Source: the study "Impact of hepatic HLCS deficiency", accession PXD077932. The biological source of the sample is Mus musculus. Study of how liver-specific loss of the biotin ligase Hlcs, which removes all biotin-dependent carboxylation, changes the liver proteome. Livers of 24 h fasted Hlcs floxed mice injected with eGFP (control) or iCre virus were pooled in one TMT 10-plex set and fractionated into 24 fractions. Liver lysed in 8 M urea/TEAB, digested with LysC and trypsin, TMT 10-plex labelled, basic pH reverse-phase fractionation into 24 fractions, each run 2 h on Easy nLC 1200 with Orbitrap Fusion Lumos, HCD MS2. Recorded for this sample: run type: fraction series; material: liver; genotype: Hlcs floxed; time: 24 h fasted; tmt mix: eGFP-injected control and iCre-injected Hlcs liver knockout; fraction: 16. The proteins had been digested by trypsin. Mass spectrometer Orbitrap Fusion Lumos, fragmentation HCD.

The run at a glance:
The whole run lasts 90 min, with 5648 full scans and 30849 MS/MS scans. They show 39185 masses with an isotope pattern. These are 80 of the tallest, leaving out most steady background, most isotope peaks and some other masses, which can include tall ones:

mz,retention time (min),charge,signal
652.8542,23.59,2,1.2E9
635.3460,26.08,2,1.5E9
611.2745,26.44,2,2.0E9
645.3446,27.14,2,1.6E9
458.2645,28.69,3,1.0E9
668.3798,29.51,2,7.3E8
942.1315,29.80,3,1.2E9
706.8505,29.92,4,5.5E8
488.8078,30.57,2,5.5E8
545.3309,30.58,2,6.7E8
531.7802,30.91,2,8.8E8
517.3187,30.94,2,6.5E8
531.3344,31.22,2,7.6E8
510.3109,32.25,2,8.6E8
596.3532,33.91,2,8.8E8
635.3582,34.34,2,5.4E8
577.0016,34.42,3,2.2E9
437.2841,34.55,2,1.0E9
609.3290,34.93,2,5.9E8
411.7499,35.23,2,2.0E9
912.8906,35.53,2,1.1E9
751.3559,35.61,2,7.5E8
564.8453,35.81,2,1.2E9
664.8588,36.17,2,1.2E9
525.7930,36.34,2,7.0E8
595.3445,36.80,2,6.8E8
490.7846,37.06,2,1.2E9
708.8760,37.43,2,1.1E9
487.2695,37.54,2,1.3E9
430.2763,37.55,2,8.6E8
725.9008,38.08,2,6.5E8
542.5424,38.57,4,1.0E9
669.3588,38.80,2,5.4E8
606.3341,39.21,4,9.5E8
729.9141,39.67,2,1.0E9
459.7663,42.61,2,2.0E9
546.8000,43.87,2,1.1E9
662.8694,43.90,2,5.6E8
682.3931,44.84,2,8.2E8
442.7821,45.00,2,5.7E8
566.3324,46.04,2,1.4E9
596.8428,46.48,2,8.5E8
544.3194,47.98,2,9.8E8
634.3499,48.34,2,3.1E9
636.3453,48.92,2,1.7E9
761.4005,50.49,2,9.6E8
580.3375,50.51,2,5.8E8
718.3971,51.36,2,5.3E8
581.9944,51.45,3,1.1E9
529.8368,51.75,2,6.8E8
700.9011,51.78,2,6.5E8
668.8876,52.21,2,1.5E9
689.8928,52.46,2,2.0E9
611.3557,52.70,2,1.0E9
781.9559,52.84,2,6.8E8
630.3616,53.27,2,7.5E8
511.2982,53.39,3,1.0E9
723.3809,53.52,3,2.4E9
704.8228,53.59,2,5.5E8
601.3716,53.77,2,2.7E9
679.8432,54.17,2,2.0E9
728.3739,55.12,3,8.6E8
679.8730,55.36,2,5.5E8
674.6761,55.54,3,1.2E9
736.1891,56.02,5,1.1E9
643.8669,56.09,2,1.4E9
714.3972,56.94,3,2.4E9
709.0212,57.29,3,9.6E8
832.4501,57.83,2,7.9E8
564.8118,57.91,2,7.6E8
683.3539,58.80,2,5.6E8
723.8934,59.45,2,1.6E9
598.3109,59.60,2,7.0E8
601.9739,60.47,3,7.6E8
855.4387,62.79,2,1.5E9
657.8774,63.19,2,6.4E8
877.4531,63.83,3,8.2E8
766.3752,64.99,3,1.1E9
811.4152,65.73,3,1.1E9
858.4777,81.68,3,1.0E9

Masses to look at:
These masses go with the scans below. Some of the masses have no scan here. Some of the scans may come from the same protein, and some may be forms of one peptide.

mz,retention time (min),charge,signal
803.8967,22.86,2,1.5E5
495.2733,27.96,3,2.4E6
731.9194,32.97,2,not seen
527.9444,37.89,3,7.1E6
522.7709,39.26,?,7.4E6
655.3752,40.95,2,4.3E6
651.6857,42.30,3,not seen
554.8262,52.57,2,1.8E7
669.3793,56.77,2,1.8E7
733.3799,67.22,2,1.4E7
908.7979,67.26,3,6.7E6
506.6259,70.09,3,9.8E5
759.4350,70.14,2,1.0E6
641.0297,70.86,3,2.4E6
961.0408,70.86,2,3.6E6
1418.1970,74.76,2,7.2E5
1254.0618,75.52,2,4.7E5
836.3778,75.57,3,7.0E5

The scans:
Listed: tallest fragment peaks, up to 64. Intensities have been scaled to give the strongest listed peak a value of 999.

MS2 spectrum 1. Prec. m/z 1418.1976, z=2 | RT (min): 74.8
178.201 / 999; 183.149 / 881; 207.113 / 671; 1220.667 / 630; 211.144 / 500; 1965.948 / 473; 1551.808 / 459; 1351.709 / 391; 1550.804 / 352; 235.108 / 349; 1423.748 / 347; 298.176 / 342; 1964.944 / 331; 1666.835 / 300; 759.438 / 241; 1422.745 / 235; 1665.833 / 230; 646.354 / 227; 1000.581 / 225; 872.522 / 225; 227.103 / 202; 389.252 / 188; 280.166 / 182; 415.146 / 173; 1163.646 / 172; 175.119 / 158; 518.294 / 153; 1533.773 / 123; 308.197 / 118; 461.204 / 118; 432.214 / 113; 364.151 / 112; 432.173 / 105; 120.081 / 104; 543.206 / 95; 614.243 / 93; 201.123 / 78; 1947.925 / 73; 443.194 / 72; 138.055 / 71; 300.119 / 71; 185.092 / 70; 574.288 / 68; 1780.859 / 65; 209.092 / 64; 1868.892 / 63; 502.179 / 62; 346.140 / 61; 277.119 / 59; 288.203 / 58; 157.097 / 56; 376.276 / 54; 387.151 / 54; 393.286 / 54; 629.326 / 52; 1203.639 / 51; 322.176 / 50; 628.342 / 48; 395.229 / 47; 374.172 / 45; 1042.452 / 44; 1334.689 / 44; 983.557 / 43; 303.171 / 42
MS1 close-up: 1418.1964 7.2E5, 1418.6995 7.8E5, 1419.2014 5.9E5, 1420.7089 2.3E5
Fragment assignments: {"175.119": "y1", "288.203": "y2", "389.252": "y3", "518.294": "y4", "646.354": "y5", "759.438": "y6", "872.522": "y7", "1000.581": "y8", "1163.646": "y9", "1220.667": "y10", "1351.709": "y11", "1422.745": "y12", "1550.804": "y13", "1665.833": "y14", "1780.859": "y15", "1964.944": "y17", "235.108": "b2", "364.151": "b3", "461.204": "b4", "574.288": "b5", "628.342": "y5-H2O", "629.326": "y5-NH3", "983.557": "y8-NH3", "1203.639": "y10-NH3", "1334.689": "y11-NH3", "1533.773": "y13-NH3", "1947.925": "y17-NH3", "346.140": "b3-H2O", "443.194": "b4-H2O", "207.113": "a2", "157.097": "int(SP-CO)", "183.149": "int(PL-CO)", "185.092": "int(SP)", "201.123": "int(IS)", "209.092": "int(EP-H2O)", "211.144": "int(PL)", "227.103": "int(EP)", "277.119": "int(FE)", "280.166": "int(PIS-H2O)", "298.176": "int(PIS)", "300.119": "int(PSD)", "308.197": "int(PLP)", "374.172": "int(FEP)", "387.151": "int(SPSD)", "395.229": "int(PISP)", "415.146": "int(PSDD)", "543.206": "int(PSDDQ)", "614.243": "int(PSDDQA)", "120.081": "imm(F)", "1423.748": "y12 13C", "1551.808": "y13 13C", "1666.835": "y14 13C", "1965.948": "y17 13C"}
Peptide candidates: {"SFEPLPISPSDDQAMGYQLLQETIR": "99%"}

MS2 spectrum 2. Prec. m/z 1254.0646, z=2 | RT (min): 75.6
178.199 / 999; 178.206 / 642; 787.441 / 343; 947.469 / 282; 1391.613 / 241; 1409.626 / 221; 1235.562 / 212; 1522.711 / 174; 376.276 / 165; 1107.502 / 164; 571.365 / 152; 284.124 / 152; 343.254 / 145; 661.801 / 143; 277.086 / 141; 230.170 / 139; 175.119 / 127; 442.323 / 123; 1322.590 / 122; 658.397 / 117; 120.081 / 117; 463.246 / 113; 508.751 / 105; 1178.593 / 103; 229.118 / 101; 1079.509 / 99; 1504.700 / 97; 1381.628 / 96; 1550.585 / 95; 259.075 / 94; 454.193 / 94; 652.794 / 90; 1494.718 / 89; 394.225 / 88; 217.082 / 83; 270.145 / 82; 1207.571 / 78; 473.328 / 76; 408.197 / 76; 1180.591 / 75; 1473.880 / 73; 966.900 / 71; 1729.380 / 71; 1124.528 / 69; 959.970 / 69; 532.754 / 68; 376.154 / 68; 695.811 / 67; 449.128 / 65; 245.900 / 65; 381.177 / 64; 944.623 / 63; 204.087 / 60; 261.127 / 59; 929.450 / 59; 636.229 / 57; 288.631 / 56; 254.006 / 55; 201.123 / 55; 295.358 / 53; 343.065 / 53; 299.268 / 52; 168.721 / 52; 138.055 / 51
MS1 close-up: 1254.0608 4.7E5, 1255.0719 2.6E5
Fragment assignments: {"343.254": "b1", "442.323": "b2", "571.365": "b3", "658.397": "b4", "787.441": "b5", "947.469": "b6", "1107.502": "b7", "1235.562": "b8", "1322.590": "b9", "1409.626": "b10", "1522.711": "b11", "1391.613": "b10-H2O", "1504.700": "b11-H2O", "1079.509": "a7", "1207.571": "a8", "1381.628": "a10", "1494.718": "a11", "376.154": "int(VEM[Oxidation])", "408.197": "int(M[Oxidation]IF)", "449.128": "int(C[Carbamidomethyl]C[Carbamidomethyl]Q)", "120.081": "imm(F)", "230.170": "cleaved tag"}
Peptide candidates: {"[TMT6plex]-LVESEC[Carbamidomethyl]C[Carbamidomethyl]QSSLVEM[Oxidation]IFSED": "99%"}

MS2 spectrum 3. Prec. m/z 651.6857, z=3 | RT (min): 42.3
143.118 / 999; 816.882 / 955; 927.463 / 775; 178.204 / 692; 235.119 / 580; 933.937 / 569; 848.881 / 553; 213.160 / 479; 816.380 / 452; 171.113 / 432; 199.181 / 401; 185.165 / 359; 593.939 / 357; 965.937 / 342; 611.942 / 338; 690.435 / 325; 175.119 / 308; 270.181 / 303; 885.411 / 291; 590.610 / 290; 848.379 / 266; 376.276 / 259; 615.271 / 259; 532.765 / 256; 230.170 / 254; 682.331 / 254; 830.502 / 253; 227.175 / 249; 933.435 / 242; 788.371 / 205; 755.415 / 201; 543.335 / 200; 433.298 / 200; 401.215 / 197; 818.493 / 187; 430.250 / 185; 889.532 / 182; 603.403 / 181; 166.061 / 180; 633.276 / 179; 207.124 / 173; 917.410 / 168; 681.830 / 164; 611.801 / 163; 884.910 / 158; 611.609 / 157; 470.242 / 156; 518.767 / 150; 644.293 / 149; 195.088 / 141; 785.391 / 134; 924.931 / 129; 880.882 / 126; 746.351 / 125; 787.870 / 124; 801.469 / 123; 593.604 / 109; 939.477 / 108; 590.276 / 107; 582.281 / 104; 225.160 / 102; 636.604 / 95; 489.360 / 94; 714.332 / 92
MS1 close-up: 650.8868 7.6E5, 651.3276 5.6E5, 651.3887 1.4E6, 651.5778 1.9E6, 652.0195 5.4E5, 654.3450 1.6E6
Fragment assignments: {"376.276": "y1", "433.298": "y2", "603.403": "y4", "690.435": "y5", "818.493": "y6", "889.532": "y7", "430.250": "b2", "543.335": "b3", "755.415": "b5", "927.463": "b7", "532.765": "b8^2", "801.469": "y6-NH3", "230.170": "cleaved tag"}
Peptide candidates: {"[TMT6plex]-AELPN[Deamidated]GDHAQSGLGK[TMT6plex]": "98%"}

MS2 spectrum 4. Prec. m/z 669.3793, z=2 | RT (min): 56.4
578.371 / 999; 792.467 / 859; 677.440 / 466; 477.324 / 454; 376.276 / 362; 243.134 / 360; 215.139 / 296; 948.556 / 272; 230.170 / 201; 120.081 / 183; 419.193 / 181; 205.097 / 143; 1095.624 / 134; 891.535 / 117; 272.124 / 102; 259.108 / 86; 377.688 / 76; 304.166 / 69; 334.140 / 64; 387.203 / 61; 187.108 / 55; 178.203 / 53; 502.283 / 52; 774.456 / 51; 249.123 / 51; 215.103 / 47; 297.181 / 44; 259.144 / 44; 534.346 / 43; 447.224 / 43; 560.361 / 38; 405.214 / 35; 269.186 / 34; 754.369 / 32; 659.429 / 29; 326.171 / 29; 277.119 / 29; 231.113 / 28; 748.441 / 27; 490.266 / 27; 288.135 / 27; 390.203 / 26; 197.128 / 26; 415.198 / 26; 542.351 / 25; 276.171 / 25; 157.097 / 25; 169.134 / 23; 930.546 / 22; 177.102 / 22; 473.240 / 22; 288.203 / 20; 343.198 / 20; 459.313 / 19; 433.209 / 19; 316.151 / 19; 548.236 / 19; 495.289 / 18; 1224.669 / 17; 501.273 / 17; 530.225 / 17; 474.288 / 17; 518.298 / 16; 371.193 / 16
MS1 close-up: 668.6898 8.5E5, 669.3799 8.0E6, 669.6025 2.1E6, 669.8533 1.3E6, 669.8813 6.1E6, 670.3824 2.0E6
Fragment assignments: {"376.276": "y1", "477.324": "y2", "578.371": "y3", "677.440": "y4", "792.467": "y5", "891.535": "y6", "948.556": "y7", "1095.624": "y8", "1224.669": "y9", "243.134": "b2", "390.203": "b3", "447.224": "b4", "459.313": "y2-H2O", "560.361": "y3-H2O", "659.429": "y4-H2O", "774.456": "y5-H2O", "930.546": "y7-H2O", "215.139": "a2", "157.097": "int(GV)", "177.102": "int(FG-CO)", "187.108": "int(VD-CO)", "205.097": "int(FG)", "215.103": "int(VD)", "249.123": "int(EF-CO)", "259.108": "int(EF-H2O)", "272.124": "int(GVD)", "277.119": "int(EF)", "304.166": "int(FGV)", "316.151": "int(DVT)", "334.140": "int(EFG)", "371.193": "int(GVDV)", "419.193": "int(FGVD)", "433.209": "int(EFGV)", "120.081": "imm(F)", "230.170": "cleaved tag"}
Peptide candidates: {"IEFGVDVTTK[TMT6plex]": "99%"}

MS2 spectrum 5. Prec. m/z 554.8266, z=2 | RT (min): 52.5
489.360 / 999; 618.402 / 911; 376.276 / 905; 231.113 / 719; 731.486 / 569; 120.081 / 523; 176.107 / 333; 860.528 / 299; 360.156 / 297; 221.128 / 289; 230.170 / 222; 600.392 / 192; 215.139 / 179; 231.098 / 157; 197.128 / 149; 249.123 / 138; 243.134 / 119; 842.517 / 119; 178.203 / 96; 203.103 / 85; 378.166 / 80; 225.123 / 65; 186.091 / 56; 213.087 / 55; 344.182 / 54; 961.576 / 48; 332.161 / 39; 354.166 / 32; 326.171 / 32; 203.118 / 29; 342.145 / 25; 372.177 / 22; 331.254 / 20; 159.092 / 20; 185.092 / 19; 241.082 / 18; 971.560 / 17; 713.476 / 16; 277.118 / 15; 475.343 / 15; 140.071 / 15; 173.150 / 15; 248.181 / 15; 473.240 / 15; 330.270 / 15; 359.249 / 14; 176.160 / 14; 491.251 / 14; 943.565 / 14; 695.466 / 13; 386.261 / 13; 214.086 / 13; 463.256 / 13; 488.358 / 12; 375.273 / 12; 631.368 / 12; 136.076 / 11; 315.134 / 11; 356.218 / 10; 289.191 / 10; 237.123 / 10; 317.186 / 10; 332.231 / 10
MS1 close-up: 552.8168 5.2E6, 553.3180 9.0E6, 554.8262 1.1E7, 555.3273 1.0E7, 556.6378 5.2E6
Fragment assignments: {"376.276": "y1", "489.360": "y2", "618.402": "y3", "731.486": "y4", "860.528": "y5", "961.576": "y6", "249.123": "b2", "378.166": "b3", "491.251": "b4", "359.249": "y1-NH3", "600.392": "y3-H2O", "713.476": "y4-H2O", "842.517": "y5-H2O", "943.565": "y6-H2O", "231.113": "b2-H2O", "360.156": "b3-H2O", "473.240": "b4-H2O", "221.128": "a2", "463.256": "a4", "203.103": "int(TE-CO)", "213.087": "int(TE-H2O)", "215.139": "int(EL-CO)", "225.123": "int(EL-H2O)", "231.098": "int(TE)", "243.134": "int(EL)", "326.171": "int(TEL-H2O)", "344.182": "int(TEL)", "354.166": "int(ELE-H2O)", "356.218": "int(LEL)", "372.177": "int(ELE)", "120.081": "imm(F)", "230.170": "cleaved tag"}
Peptide candidates: {"FTELELK[TMT6plex]": "99%"}

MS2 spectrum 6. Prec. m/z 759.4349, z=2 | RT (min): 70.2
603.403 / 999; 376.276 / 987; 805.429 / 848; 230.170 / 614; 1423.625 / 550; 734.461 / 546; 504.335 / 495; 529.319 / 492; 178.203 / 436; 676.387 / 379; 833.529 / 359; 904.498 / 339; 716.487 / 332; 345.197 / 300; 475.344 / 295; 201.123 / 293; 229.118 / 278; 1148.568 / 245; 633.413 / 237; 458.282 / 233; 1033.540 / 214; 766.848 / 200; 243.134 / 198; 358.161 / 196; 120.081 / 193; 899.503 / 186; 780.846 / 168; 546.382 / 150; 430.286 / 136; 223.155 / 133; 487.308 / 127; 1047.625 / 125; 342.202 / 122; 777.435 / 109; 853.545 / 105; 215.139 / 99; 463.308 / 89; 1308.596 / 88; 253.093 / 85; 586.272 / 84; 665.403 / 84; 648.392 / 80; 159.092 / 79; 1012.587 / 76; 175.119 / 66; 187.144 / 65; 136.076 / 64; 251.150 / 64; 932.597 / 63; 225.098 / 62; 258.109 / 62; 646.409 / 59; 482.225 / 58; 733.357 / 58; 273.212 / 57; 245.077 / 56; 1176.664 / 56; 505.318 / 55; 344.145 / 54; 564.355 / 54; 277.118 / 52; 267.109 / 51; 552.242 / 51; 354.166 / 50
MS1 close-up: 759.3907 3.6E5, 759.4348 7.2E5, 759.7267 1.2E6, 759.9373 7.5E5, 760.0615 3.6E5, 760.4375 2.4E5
Fragment assignments: {"376.276": "y1", "475.344": "y2", "546.382": "y3", "633.413": "y4", "734.461": "y5", "833.529": "y6", "932.597": "y7", "1047.625": "y8", "1176.664": "y9", "229.118": "b2", "342.202": "b3", "586.272": "b5", "201.123": "a2", "344.145": "int(EDV)", "358.161": "int(LED)", "230.170": "cleaved tag"}
Peptide candidates: {"DILEDVVTSAVK[TMT6plex]": "99%"}

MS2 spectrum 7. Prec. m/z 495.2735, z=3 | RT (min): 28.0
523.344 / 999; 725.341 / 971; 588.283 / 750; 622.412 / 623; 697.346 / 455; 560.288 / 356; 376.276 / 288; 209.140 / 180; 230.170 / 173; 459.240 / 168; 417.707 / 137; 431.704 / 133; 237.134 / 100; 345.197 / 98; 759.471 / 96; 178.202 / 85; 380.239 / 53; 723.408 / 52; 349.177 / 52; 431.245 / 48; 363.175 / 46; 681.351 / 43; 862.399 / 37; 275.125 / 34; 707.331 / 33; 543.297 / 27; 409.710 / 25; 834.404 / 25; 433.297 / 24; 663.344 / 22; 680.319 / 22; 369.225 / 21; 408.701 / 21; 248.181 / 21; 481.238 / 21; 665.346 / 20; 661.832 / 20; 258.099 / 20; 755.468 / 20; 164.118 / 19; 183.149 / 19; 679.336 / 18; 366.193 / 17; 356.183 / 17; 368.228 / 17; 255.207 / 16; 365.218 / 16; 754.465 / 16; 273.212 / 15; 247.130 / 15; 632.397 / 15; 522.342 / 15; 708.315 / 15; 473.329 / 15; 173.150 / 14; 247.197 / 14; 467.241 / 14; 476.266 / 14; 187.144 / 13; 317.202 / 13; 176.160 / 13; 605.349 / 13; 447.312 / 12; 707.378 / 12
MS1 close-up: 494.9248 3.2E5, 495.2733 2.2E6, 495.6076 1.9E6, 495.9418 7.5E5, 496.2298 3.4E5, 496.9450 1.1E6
Fragment assignments: {"376.276": "y1", "523.344": "y2", "622.412": "y3", "759.471": "y4", "380.239": "y4^2", "345.197": "b1", "459.240": "b2", "588.283": "b3", "725.341": "b4", "363.175": "b4^2", "862.399": "b5", "431.704": "b5^2", "481.238": "b6^2", "707.331": "b4-H2O", "708.315": "b4-NH3", "317.202": "a1", "431.245": "a2", "560.288": "a3", "697.346": "a4", "834.404": "a5", "209.140": "int(HV-CO)", "237.134": "int(HV)", "247.130": "int(HH-CO)", "275.125": "int(HH)", "230.170": "cleaved tag"}
Peptide candidates: {"[TMT6plex]-DNEHHVFK[TMT6plex]": "99%"}

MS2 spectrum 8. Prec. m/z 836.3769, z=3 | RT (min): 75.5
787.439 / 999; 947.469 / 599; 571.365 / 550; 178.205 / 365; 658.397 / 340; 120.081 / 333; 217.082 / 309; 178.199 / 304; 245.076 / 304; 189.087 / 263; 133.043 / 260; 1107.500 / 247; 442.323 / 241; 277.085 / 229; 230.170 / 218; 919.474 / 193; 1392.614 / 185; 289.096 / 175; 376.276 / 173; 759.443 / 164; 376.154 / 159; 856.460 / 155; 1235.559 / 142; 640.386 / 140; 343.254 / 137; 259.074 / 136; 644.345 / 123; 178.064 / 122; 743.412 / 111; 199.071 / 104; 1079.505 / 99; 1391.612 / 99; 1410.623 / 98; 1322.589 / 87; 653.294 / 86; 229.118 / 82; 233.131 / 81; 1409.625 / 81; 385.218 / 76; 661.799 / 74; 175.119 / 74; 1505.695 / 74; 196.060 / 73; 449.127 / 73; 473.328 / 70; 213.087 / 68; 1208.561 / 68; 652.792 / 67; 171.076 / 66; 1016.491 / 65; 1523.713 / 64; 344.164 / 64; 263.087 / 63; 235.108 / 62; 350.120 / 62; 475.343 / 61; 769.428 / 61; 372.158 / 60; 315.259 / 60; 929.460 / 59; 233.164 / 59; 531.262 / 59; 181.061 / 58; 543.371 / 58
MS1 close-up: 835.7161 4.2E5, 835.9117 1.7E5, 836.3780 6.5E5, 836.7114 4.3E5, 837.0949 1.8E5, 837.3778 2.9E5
The same neutral mass as scan 2, at another charge and at about the same time. The peaks in common include scan 2's b3, b4, b5, b6, b7, b8, b9 and b10.
Fragment assignments: {"263.087": "y2", "350.120": "y3", "343.254": "b1", "442.323": "b2", "571.365": "b3", "658.397": "b4", "787.439": "b5", "947.469": "b6", "1107.500": "b7", "1235.559": "b8", "1322.589": "b9", "1409.625": "b10", "245.076": "y2-H2O", "1208.561": "y11-CH4SO", "640.386": "b4-H2O", "769.428": "b5-H2O", "929.460": "b6-H2O", "1391.612": "b10-H2O", "315.259": "a1", "543.371": "a3", "759.443": "a5", "919.474": "a6", "1079.505": "a7", "189.087": "int(ES-CO)", "199.071": "int(ES-H2O)", "217.082": "int(ES)", "229.118": "int(VE)", "235.108": "int(FS)", "259.074": "int(EM[Oxidation]-H2O)", "277.085": "int(EM[Oxidation])", "289.096": "int(C[Carbamidomethyl]Q)", "376.154": "int(VEM[Oxidation])", "449.127": "int(C[Carbamidomethyl]C[Carbamidomethyl]Q)", "120.081": "imm(F)", "133.043": "imm(C(cam))", "230.170": "cleaved tag", "1410.623": "b10 13C"}
Peptide candidates: {"[TMT6plex]-LVESEC[Carbamidomethyl]C[Carbamidomethyl]QSSLVEM[Oxidation]IFSED": "99%"}

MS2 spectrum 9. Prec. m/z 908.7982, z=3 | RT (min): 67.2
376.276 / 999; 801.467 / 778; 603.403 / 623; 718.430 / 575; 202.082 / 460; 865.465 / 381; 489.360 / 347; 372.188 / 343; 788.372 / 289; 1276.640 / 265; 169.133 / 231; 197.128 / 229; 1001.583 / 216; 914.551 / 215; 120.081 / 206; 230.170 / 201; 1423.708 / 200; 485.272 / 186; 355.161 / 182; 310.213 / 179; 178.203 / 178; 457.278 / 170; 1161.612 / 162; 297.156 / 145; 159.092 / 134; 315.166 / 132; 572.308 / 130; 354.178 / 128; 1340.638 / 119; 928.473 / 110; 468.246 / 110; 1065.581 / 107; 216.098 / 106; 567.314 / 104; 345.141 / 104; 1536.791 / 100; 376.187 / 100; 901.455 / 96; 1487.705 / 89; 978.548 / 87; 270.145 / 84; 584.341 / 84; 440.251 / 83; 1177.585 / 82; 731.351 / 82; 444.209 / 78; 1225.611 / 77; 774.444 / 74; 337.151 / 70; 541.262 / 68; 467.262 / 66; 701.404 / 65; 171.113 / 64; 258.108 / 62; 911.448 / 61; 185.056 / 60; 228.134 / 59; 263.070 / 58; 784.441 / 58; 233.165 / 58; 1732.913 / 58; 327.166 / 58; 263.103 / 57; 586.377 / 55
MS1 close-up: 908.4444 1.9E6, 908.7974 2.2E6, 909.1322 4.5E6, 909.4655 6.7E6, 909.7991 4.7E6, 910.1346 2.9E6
Fragment assignments: {"376.276": "y1", "489.360": "y2", "603.403": "y3", "718.430": "y4", "865.465": "y5", "978.548": "y6", "1065.581": "y7", "1225.611": "y8", "1340.638": "y9", "1487.705": "y10", "202.082": "b2", "315.166": "b3", "372.188": "b4", "485.272": "b5", "584.341": "b6", "928.473": "b9", "586.377": "y3-NH3", "701.404": "y4-NH3", "801.467": "y5-CH4SO", "914.551": "y6-CH4SO", "1001.583": "y7-CH4SO", "1161.612": "y8-CH4SO", "1276.640": "y9-CH4SO", "1423.708": "y10-CH4SO", "1536.791": "y11-CH4SO", "1732.913": "y13-CH4SO", "185.056": "b2-NH3", "297.156": "b3-H2O", "354.178": "b4-H2O", "355.161": "b4-NH3", "467.262": "b5-H2O", "468.246": "b5-NH3", "567.314": "b6-NH3", "911.448": "b9-NH3", "457.278": "a5", "169.133": "int(PV-CO)", "171.113": "int(IG)", "197.128": "int(PV)", "216.098": "int(SQ)", "228.134": "int(NI)", "258.108": "int(QE)", "263.070": "int(M[Oxidation]D)", "263.103": "int(FD)", "310.213": "int(PVL)", "345.141": "int(SQE)", "376.187": "int(LFD)", "444.209": "int(VSQE)", "572.308": "int(PVLFD)", "120.081": "imm(F)", "230.170": "cleaved tag"}
Peptide candidates: {"SNIGIVSQEPVLFDC[Carbamidomethyl]SIM[Oxidation]DNIK[TMT6plex]": "99%"}

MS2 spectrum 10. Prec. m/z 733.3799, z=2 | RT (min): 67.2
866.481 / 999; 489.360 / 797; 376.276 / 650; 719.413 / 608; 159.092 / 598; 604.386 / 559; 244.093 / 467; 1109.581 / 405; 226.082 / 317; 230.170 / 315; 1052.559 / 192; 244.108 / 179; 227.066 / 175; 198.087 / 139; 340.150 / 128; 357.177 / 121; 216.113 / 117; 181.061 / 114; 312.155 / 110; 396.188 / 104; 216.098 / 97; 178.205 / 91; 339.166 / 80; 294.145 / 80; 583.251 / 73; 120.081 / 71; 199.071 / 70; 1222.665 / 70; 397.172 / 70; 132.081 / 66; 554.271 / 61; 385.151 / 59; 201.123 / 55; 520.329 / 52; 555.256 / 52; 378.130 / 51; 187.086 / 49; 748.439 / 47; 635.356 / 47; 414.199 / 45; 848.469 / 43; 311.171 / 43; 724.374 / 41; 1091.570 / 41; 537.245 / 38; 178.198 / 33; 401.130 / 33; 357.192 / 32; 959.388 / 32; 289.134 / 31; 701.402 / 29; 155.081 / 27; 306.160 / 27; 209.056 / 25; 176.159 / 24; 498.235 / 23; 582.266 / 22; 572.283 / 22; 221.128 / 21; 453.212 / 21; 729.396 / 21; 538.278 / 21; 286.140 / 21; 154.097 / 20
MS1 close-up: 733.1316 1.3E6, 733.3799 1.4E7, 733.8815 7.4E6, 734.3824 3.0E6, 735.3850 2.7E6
Fragment assignments: {"376.276": "y1", "489.360": "y2", "604.386": "y3", "719.413": "y4", "866.481": "y5", "1052.559": "y6", "1109.581": "y7", "1222.665": "y8", "244.093": "b2", "357.177": "b3", "414.199": "b4", "701.402": "y4-H2O", "848.469": "y5-H2O", "1091.570": "y7-H2O", "226.082": "b2-H2O", "227.066": "b2-NH3", "339.166": "b3-H2O", "340.150": "b3-NH3", "396.188": "b4-H2O", "397.172": "b4-NH3", "582.266": "b5-H2O", "583.251": "b5-NH3", "959.388": "b8-H2O", "216.098": "a2", "724.374": "precursor-H2O^2", "216.113": "int(GW-CO)", "244.108": "int(GW)", "286.140": "int(DIG)", "357.192": "int(IGW)", "378.130": "int(FDD)", "120.081": "imm(F)", "159.092": "imm(W)", "230.170": "cleaved tag"}
Peptide candidates: {"QDIGWFDDLK[TMT6plex]": "99%"}

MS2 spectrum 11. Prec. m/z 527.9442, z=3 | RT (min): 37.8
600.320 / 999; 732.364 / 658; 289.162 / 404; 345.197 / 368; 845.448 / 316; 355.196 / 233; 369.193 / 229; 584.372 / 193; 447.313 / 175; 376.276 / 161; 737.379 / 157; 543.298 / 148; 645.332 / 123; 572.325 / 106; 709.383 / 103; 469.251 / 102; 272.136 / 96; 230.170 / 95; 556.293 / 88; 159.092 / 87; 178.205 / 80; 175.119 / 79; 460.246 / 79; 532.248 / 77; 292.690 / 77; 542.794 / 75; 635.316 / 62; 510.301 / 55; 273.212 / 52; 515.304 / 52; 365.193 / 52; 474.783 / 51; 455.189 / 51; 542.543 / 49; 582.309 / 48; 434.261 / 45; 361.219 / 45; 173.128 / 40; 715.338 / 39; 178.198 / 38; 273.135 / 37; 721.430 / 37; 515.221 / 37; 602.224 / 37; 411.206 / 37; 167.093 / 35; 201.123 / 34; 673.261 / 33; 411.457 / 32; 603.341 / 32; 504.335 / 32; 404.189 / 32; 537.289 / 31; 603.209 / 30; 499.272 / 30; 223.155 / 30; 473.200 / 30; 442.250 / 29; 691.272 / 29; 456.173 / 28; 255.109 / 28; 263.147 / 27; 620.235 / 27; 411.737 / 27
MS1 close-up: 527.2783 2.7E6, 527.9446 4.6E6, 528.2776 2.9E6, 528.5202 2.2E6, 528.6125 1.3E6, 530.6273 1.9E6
Fragment assignments: {"175.119": "y1", "289.162": "y2", "404.189": "y3", "532.248": "y4", "645.332": "y5", "732.364": "y6", "845.448": "y7", "345.197": "b1", "442.250": "b2", "543.298": "b3", "600.320": "b4", "737.379": "b5", "369.193": "b5^2", "469.251": "b7^2", "272.136": "y2-NH3", "515.221": "y4-NH3", "715.338": "y6-NH3", "582.309": "b4-H2O", "460.246": "b7-H2O^2", "515.304": "a3", "572.325": "a4", "709.383": "a5", "173.128": "int(LS-CO)", "201.123": "int(LS)", "230.170": "cleaved tag"}
Peptide candidates: {"[TMT6plex]-DPTGHLSLQDNR": "99%"}

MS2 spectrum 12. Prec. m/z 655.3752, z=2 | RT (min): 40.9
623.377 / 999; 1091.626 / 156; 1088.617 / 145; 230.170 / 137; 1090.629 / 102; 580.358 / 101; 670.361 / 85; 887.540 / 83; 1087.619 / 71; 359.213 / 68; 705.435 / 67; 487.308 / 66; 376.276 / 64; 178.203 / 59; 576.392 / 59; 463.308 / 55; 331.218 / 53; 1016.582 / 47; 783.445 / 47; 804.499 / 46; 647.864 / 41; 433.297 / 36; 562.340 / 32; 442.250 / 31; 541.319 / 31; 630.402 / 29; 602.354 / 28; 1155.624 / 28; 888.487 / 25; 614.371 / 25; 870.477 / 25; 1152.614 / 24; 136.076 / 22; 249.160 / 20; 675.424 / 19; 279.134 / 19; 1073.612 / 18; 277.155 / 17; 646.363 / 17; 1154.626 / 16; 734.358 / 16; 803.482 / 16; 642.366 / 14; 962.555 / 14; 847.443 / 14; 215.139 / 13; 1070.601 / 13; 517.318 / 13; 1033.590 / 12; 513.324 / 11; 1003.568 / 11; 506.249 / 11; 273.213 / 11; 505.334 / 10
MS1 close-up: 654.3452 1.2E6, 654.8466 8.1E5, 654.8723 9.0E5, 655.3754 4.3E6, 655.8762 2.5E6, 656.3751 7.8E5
Fragment assignments: {"376.276": "y1", "463.308": "y2", "576.392": "y3", "705.435": "y4", "804.499": "y5", "359.213": "b1", "506.249": "b2", "734.358": "b4", "847.443": "b5", "887.540": "y6-CH4SO", "442.250": "b2-CH4SO", "541.319": "b3-CH4SO", "670.361": "b4-CH4SO", "783.445": "b5-CH4SO", "870.477": "b6-CH4SO", "331.218": "a1", "623.377": "precursor-CH4SO^2", "230.170": "cleaved tag"}
Peptide candidates: {"[TMT6plex]-EM[Oxidation]VELSK[TMT6plex]": "90%"}

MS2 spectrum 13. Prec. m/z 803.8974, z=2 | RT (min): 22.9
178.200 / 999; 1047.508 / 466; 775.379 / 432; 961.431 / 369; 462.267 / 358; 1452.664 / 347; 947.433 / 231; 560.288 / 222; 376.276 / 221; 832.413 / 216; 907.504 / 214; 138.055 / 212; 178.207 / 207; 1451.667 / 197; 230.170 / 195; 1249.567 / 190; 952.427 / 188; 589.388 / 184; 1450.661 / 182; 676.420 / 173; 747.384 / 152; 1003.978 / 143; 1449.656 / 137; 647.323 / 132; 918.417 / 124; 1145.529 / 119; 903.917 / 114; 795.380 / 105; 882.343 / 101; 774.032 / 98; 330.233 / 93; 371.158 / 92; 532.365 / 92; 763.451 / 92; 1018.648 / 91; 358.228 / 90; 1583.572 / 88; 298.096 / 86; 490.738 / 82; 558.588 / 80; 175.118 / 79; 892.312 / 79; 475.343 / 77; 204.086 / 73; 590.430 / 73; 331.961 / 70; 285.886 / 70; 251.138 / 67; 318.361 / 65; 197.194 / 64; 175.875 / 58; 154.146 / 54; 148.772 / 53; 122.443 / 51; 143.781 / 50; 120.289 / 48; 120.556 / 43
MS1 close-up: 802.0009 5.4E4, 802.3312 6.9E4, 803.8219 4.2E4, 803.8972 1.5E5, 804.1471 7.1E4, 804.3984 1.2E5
Fragment assignments: {"175.118": "y1", "462.267": "y4", "832.413": "y8", "1047.508": "y10", "1249.567": "y12", "358.228": "b1", "560.288": "b3", "647.323": "b4", "775.379": "b5", "1145.529": "b9", "330.233": "a1", "747.384": "a5", "795.380": "precursor-NH3^2", "371.158": "int(PASD)", "230.170": "cleaved tag"}
Peptide candidates: {"[TMT6plex]-QSDSQPASDSLSR": "99%"}

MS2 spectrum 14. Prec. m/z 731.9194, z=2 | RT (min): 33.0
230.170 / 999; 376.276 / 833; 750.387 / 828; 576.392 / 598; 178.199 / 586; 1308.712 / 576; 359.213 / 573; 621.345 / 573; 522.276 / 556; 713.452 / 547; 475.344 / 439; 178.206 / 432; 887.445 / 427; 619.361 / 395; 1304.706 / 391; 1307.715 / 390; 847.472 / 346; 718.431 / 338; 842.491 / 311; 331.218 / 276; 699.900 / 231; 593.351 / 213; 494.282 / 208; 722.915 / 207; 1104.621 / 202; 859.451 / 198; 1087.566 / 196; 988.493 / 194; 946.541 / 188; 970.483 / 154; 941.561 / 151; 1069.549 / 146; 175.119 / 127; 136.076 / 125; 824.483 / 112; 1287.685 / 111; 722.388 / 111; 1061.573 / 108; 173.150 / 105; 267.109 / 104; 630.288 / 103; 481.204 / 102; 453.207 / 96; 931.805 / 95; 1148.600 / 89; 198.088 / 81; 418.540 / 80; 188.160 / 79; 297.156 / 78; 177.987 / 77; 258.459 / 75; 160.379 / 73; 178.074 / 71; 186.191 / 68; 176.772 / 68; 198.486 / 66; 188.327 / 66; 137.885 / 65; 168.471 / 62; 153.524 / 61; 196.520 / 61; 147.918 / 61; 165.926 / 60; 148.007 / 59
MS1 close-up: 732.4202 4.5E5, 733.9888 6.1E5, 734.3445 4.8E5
Fragment assignments: {"376.276": "y1", "475.344": "y2", "576.392": "y3", "713.452": "y4", "842.491": "y5", "941.561": "y6", "1104.621": "y7", "359.213": "b1", "522.276": "b2", "621.345": "b3", "750.387": "b4", "887.445": "b5", "988.493": "b6", "1087.566": "b7", "824.483": "y5-H2O", "970.483": "b6-H2O", "1069.549": "b7-H2O", "331.218": "a1", "494.282": "a2", "593.351": "a3", "722.388": "a4", "859.451": "a5", "722.915": "precursor-H2O^2", "267.109": "int(EH)", "136.076": "imm(Y)", "230.170": "cleaved tag"}
Peptide candidates: {"[TMT6plex]-EYVEHTVK[TMT6plex]": "99%"}

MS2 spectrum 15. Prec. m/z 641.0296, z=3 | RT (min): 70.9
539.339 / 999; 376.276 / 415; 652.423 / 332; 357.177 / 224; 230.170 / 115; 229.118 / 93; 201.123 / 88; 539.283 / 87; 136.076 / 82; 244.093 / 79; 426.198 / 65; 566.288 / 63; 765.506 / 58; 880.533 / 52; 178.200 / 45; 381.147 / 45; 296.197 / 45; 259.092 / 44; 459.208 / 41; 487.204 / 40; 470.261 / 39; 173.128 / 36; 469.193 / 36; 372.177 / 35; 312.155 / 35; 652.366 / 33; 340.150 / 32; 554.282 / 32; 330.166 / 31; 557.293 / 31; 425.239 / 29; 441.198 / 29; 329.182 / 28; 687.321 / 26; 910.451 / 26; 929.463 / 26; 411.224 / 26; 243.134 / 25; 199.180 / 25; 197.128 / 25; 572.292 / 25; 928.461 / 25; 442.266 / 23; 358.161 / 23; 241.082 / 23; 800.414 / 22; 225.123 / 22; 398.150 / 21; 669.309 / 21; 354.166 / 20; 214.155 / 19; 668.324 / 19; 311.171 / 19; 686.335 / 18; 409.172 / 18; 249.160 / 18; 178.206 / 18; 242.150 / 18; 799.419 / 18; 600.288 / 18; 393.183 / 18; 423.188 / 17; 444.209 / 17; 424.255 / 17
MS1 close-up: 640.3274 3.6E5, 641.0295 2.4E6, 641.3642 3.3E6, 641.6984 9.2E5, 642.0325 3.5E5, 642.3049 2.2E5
Fragment assignments: {"376.276": "y1", "539.339": "y2", "652.423": "y3", "765.506": "y4", "880.533": "y5", "229.118": "b2", "357.177": "b3", "470.261": "b4", "557.293": "b5", "799.419": "b7", "928.461": "b8", "340.150": "b3-NH3", "539.283": "b5-H2O", "652.366": "b6-H2O", "910.451": "b8-H2O", "201.123": "a2", "329.182": "a3", "442.266": "a4", "214.155": "int(QI-CO)", "225.123": "int(IE-H2O)", "241.082": "int(EE-H2O)", "242.150": "int(QI)", "243.134": "int(IE)", "244.093": "int(DQ)", "259.092": "int(EE)", "312.155": "int(SIE-H2O)", "330.166": "int(SIE)", "354.166": "int(IEE-H2O)", "358.161": "int(ELD)", "372.177": "int(IEE)", "444.209": "int(DQIS)", "459.208": "int(SIEE)", "487.204": "int(EELD)", "136.076": "imm(Y)", "230.170": "cleaved tag", "929.463": "b8 13C"}
Peptide candidates: {"IDQISIEELDIIYK[TMT6plex]": "99%"}

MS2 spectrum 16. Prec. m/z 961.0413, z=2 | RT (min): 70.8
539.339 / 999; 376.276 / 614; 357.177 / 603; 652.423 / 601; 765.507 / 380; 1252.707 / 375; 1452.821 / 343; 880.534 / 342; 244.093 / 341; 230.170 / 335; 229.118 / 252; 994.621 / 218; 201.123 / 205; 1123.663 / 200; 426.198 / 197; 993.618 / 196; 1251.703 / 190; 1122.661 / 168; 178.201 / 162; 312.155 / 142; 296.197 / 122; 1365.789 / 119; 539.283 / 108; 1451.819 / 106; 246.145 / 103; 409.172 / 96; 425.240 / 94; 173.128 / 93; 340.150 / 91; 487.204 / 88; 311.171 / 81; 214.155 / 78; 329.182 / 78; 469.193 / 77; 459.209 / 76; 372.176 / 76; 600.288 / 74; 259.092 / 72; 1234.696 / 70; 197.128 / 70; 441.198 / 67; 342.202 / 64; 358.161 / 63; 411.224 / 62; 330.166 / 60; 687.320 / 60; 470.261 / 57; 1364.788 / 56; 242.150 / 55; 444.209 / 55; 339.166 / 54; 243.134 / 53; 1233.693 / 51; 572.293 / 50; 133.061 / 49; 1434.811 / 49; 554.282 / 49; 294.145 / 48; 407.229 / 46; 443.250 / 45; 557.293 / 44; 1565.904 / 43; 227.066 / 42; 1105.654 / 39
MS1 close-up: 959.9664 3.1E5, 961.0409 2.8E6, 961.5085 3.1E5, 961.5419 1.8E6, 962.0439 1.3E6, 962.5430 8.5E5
Same neutral mass as scan 15, at another charge and at about the same time. Recurring here: scan 15's b3, b4, b5, y1, y2, y3, y4 and y5.
Fragment assignments: {"376.276": "y1", "539.339": "y2", "652.423": "y3", "765.507": "y4", "880.534": "y5", "993.618": "y6", "1122.661": "y7", "1251.703": "y8", "1364.788": "y9", "1451.819": "y10", "229.118": "b2", "357.177": "b3", "470.261": "b4", "557.293": "b5", "1233.693": "y8-H2O", "339.166": "b3-H2O", "340.150": "b3-NH3", "539.283": "b5-H2O", "201.123": "a2", "329.182": "a3", "214.155": "int(QI-CO)", "242.150": "int(QI)", "243.134": "int(IE)", "244.093": "int(DQ)", "259.092": "int(EE)", "312.155": "int(SIE-H2O)", "330.166": "int(SIE)", "342.202": "int(LDI)", "358.161": "int(ELD)", "372.176": "int(IEE)", "443.250": "int(ISIE)", "444.209": "int(DQIS)", "459.209": "int(SIEE)", "487.204": "int(EELD)", "230.170": "cleaved tag", "994.621": "y6 13C", "1123.663": "y7 13C", "1234.696": "y8-H2O 13C"}
Peptide candidates: {"IDQISIEELDIIYK[TMT6plex]": "99%"}

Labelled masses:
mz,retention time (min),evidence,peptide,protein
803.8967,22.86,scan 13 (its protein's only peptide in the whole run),[TMT6plex]-QSDSQPASDSLSR,Plekha1 (rests on one peptide)
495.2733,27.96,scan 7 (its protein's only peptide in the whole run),[TMT6plex]-DNEHHVFK[TMT6plex],Cfb (rests on one peptide)
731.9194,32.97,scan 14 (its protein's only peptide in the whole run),[TMT6plex]-EYVEHTVK[TMT6plex],Dnajc8 (rests on one peptide)
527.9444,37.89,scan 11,[TMT6plex]-DPTGHLSLQDNR,Man2c1
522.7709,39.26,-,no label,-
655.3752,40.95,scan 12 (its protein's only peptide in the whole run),[TMT6plex]-EM[Oxidation]VELSK[TMT6plex],Vps36 (rests on one peptide)
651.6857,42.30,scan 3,[TMT6plex]-AELPN[Deamidated]GDHAQSGLGK[TMT6plex],Arfgef2
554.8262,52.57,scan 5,FTELELK[TMT6plex],Abcb11
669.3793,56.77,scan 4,IEFGVDVTTK[TMT6plex],Paics
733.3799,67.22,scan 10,QDIGWFDDLK[TMT6plex],Abcb11
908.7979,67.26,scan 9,SNIGIVSQEPVLFDC[Carbamidomethyl]SIM[Oxidation]DNIK[TMT6plex],Abcb11
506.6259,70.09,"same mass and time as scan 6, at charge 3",DILEDVVTSAVK[TMT6plex],Arfgef2
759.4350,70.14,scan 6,DILEDVVTSAVK[TMT6plex],Arfgef2
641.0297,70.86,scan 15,IDQISIEELDIIYK[TMT6plex],Drg1
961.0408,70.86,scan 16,IDQISIEELDIIYK[TMT6plex],Drg1
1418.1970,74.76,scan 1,SFEPLPISPSDDQAMGYQLLQETIR,Pm20d1
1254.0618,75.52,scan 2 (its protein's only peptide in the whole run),[TMT6plex]-LVESEC[Carbamidomethyl]C[Carbamidomethyl]QSSLVEM[Oxidation]IFSED,Txndc17 (rests on one peptide)
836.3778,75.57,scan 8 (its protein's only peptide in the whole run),[TMT6plex]-LVESEC[Carbamidomethyl]C[Carbamidomethyl]QSSLVEM[Oxidation]IFSED,Txndc17 (rests on one peptide)

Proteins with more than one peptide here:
- Scans 3 and 6: 2 peptides of Brefeldin A-inhibited guanine nucleotide-exchange protein 2 (Arfgef2, A2A5R2). These scans cover residues 248-262 and 298-309 of its 1792 residues.
- Scans 5, 9 and 10: 3 peptides of Bile salt export pump (Abcb11, Q9QY30). These scans cover residues 266-272, 842-851 and 1154-1175 of its 1321 residues.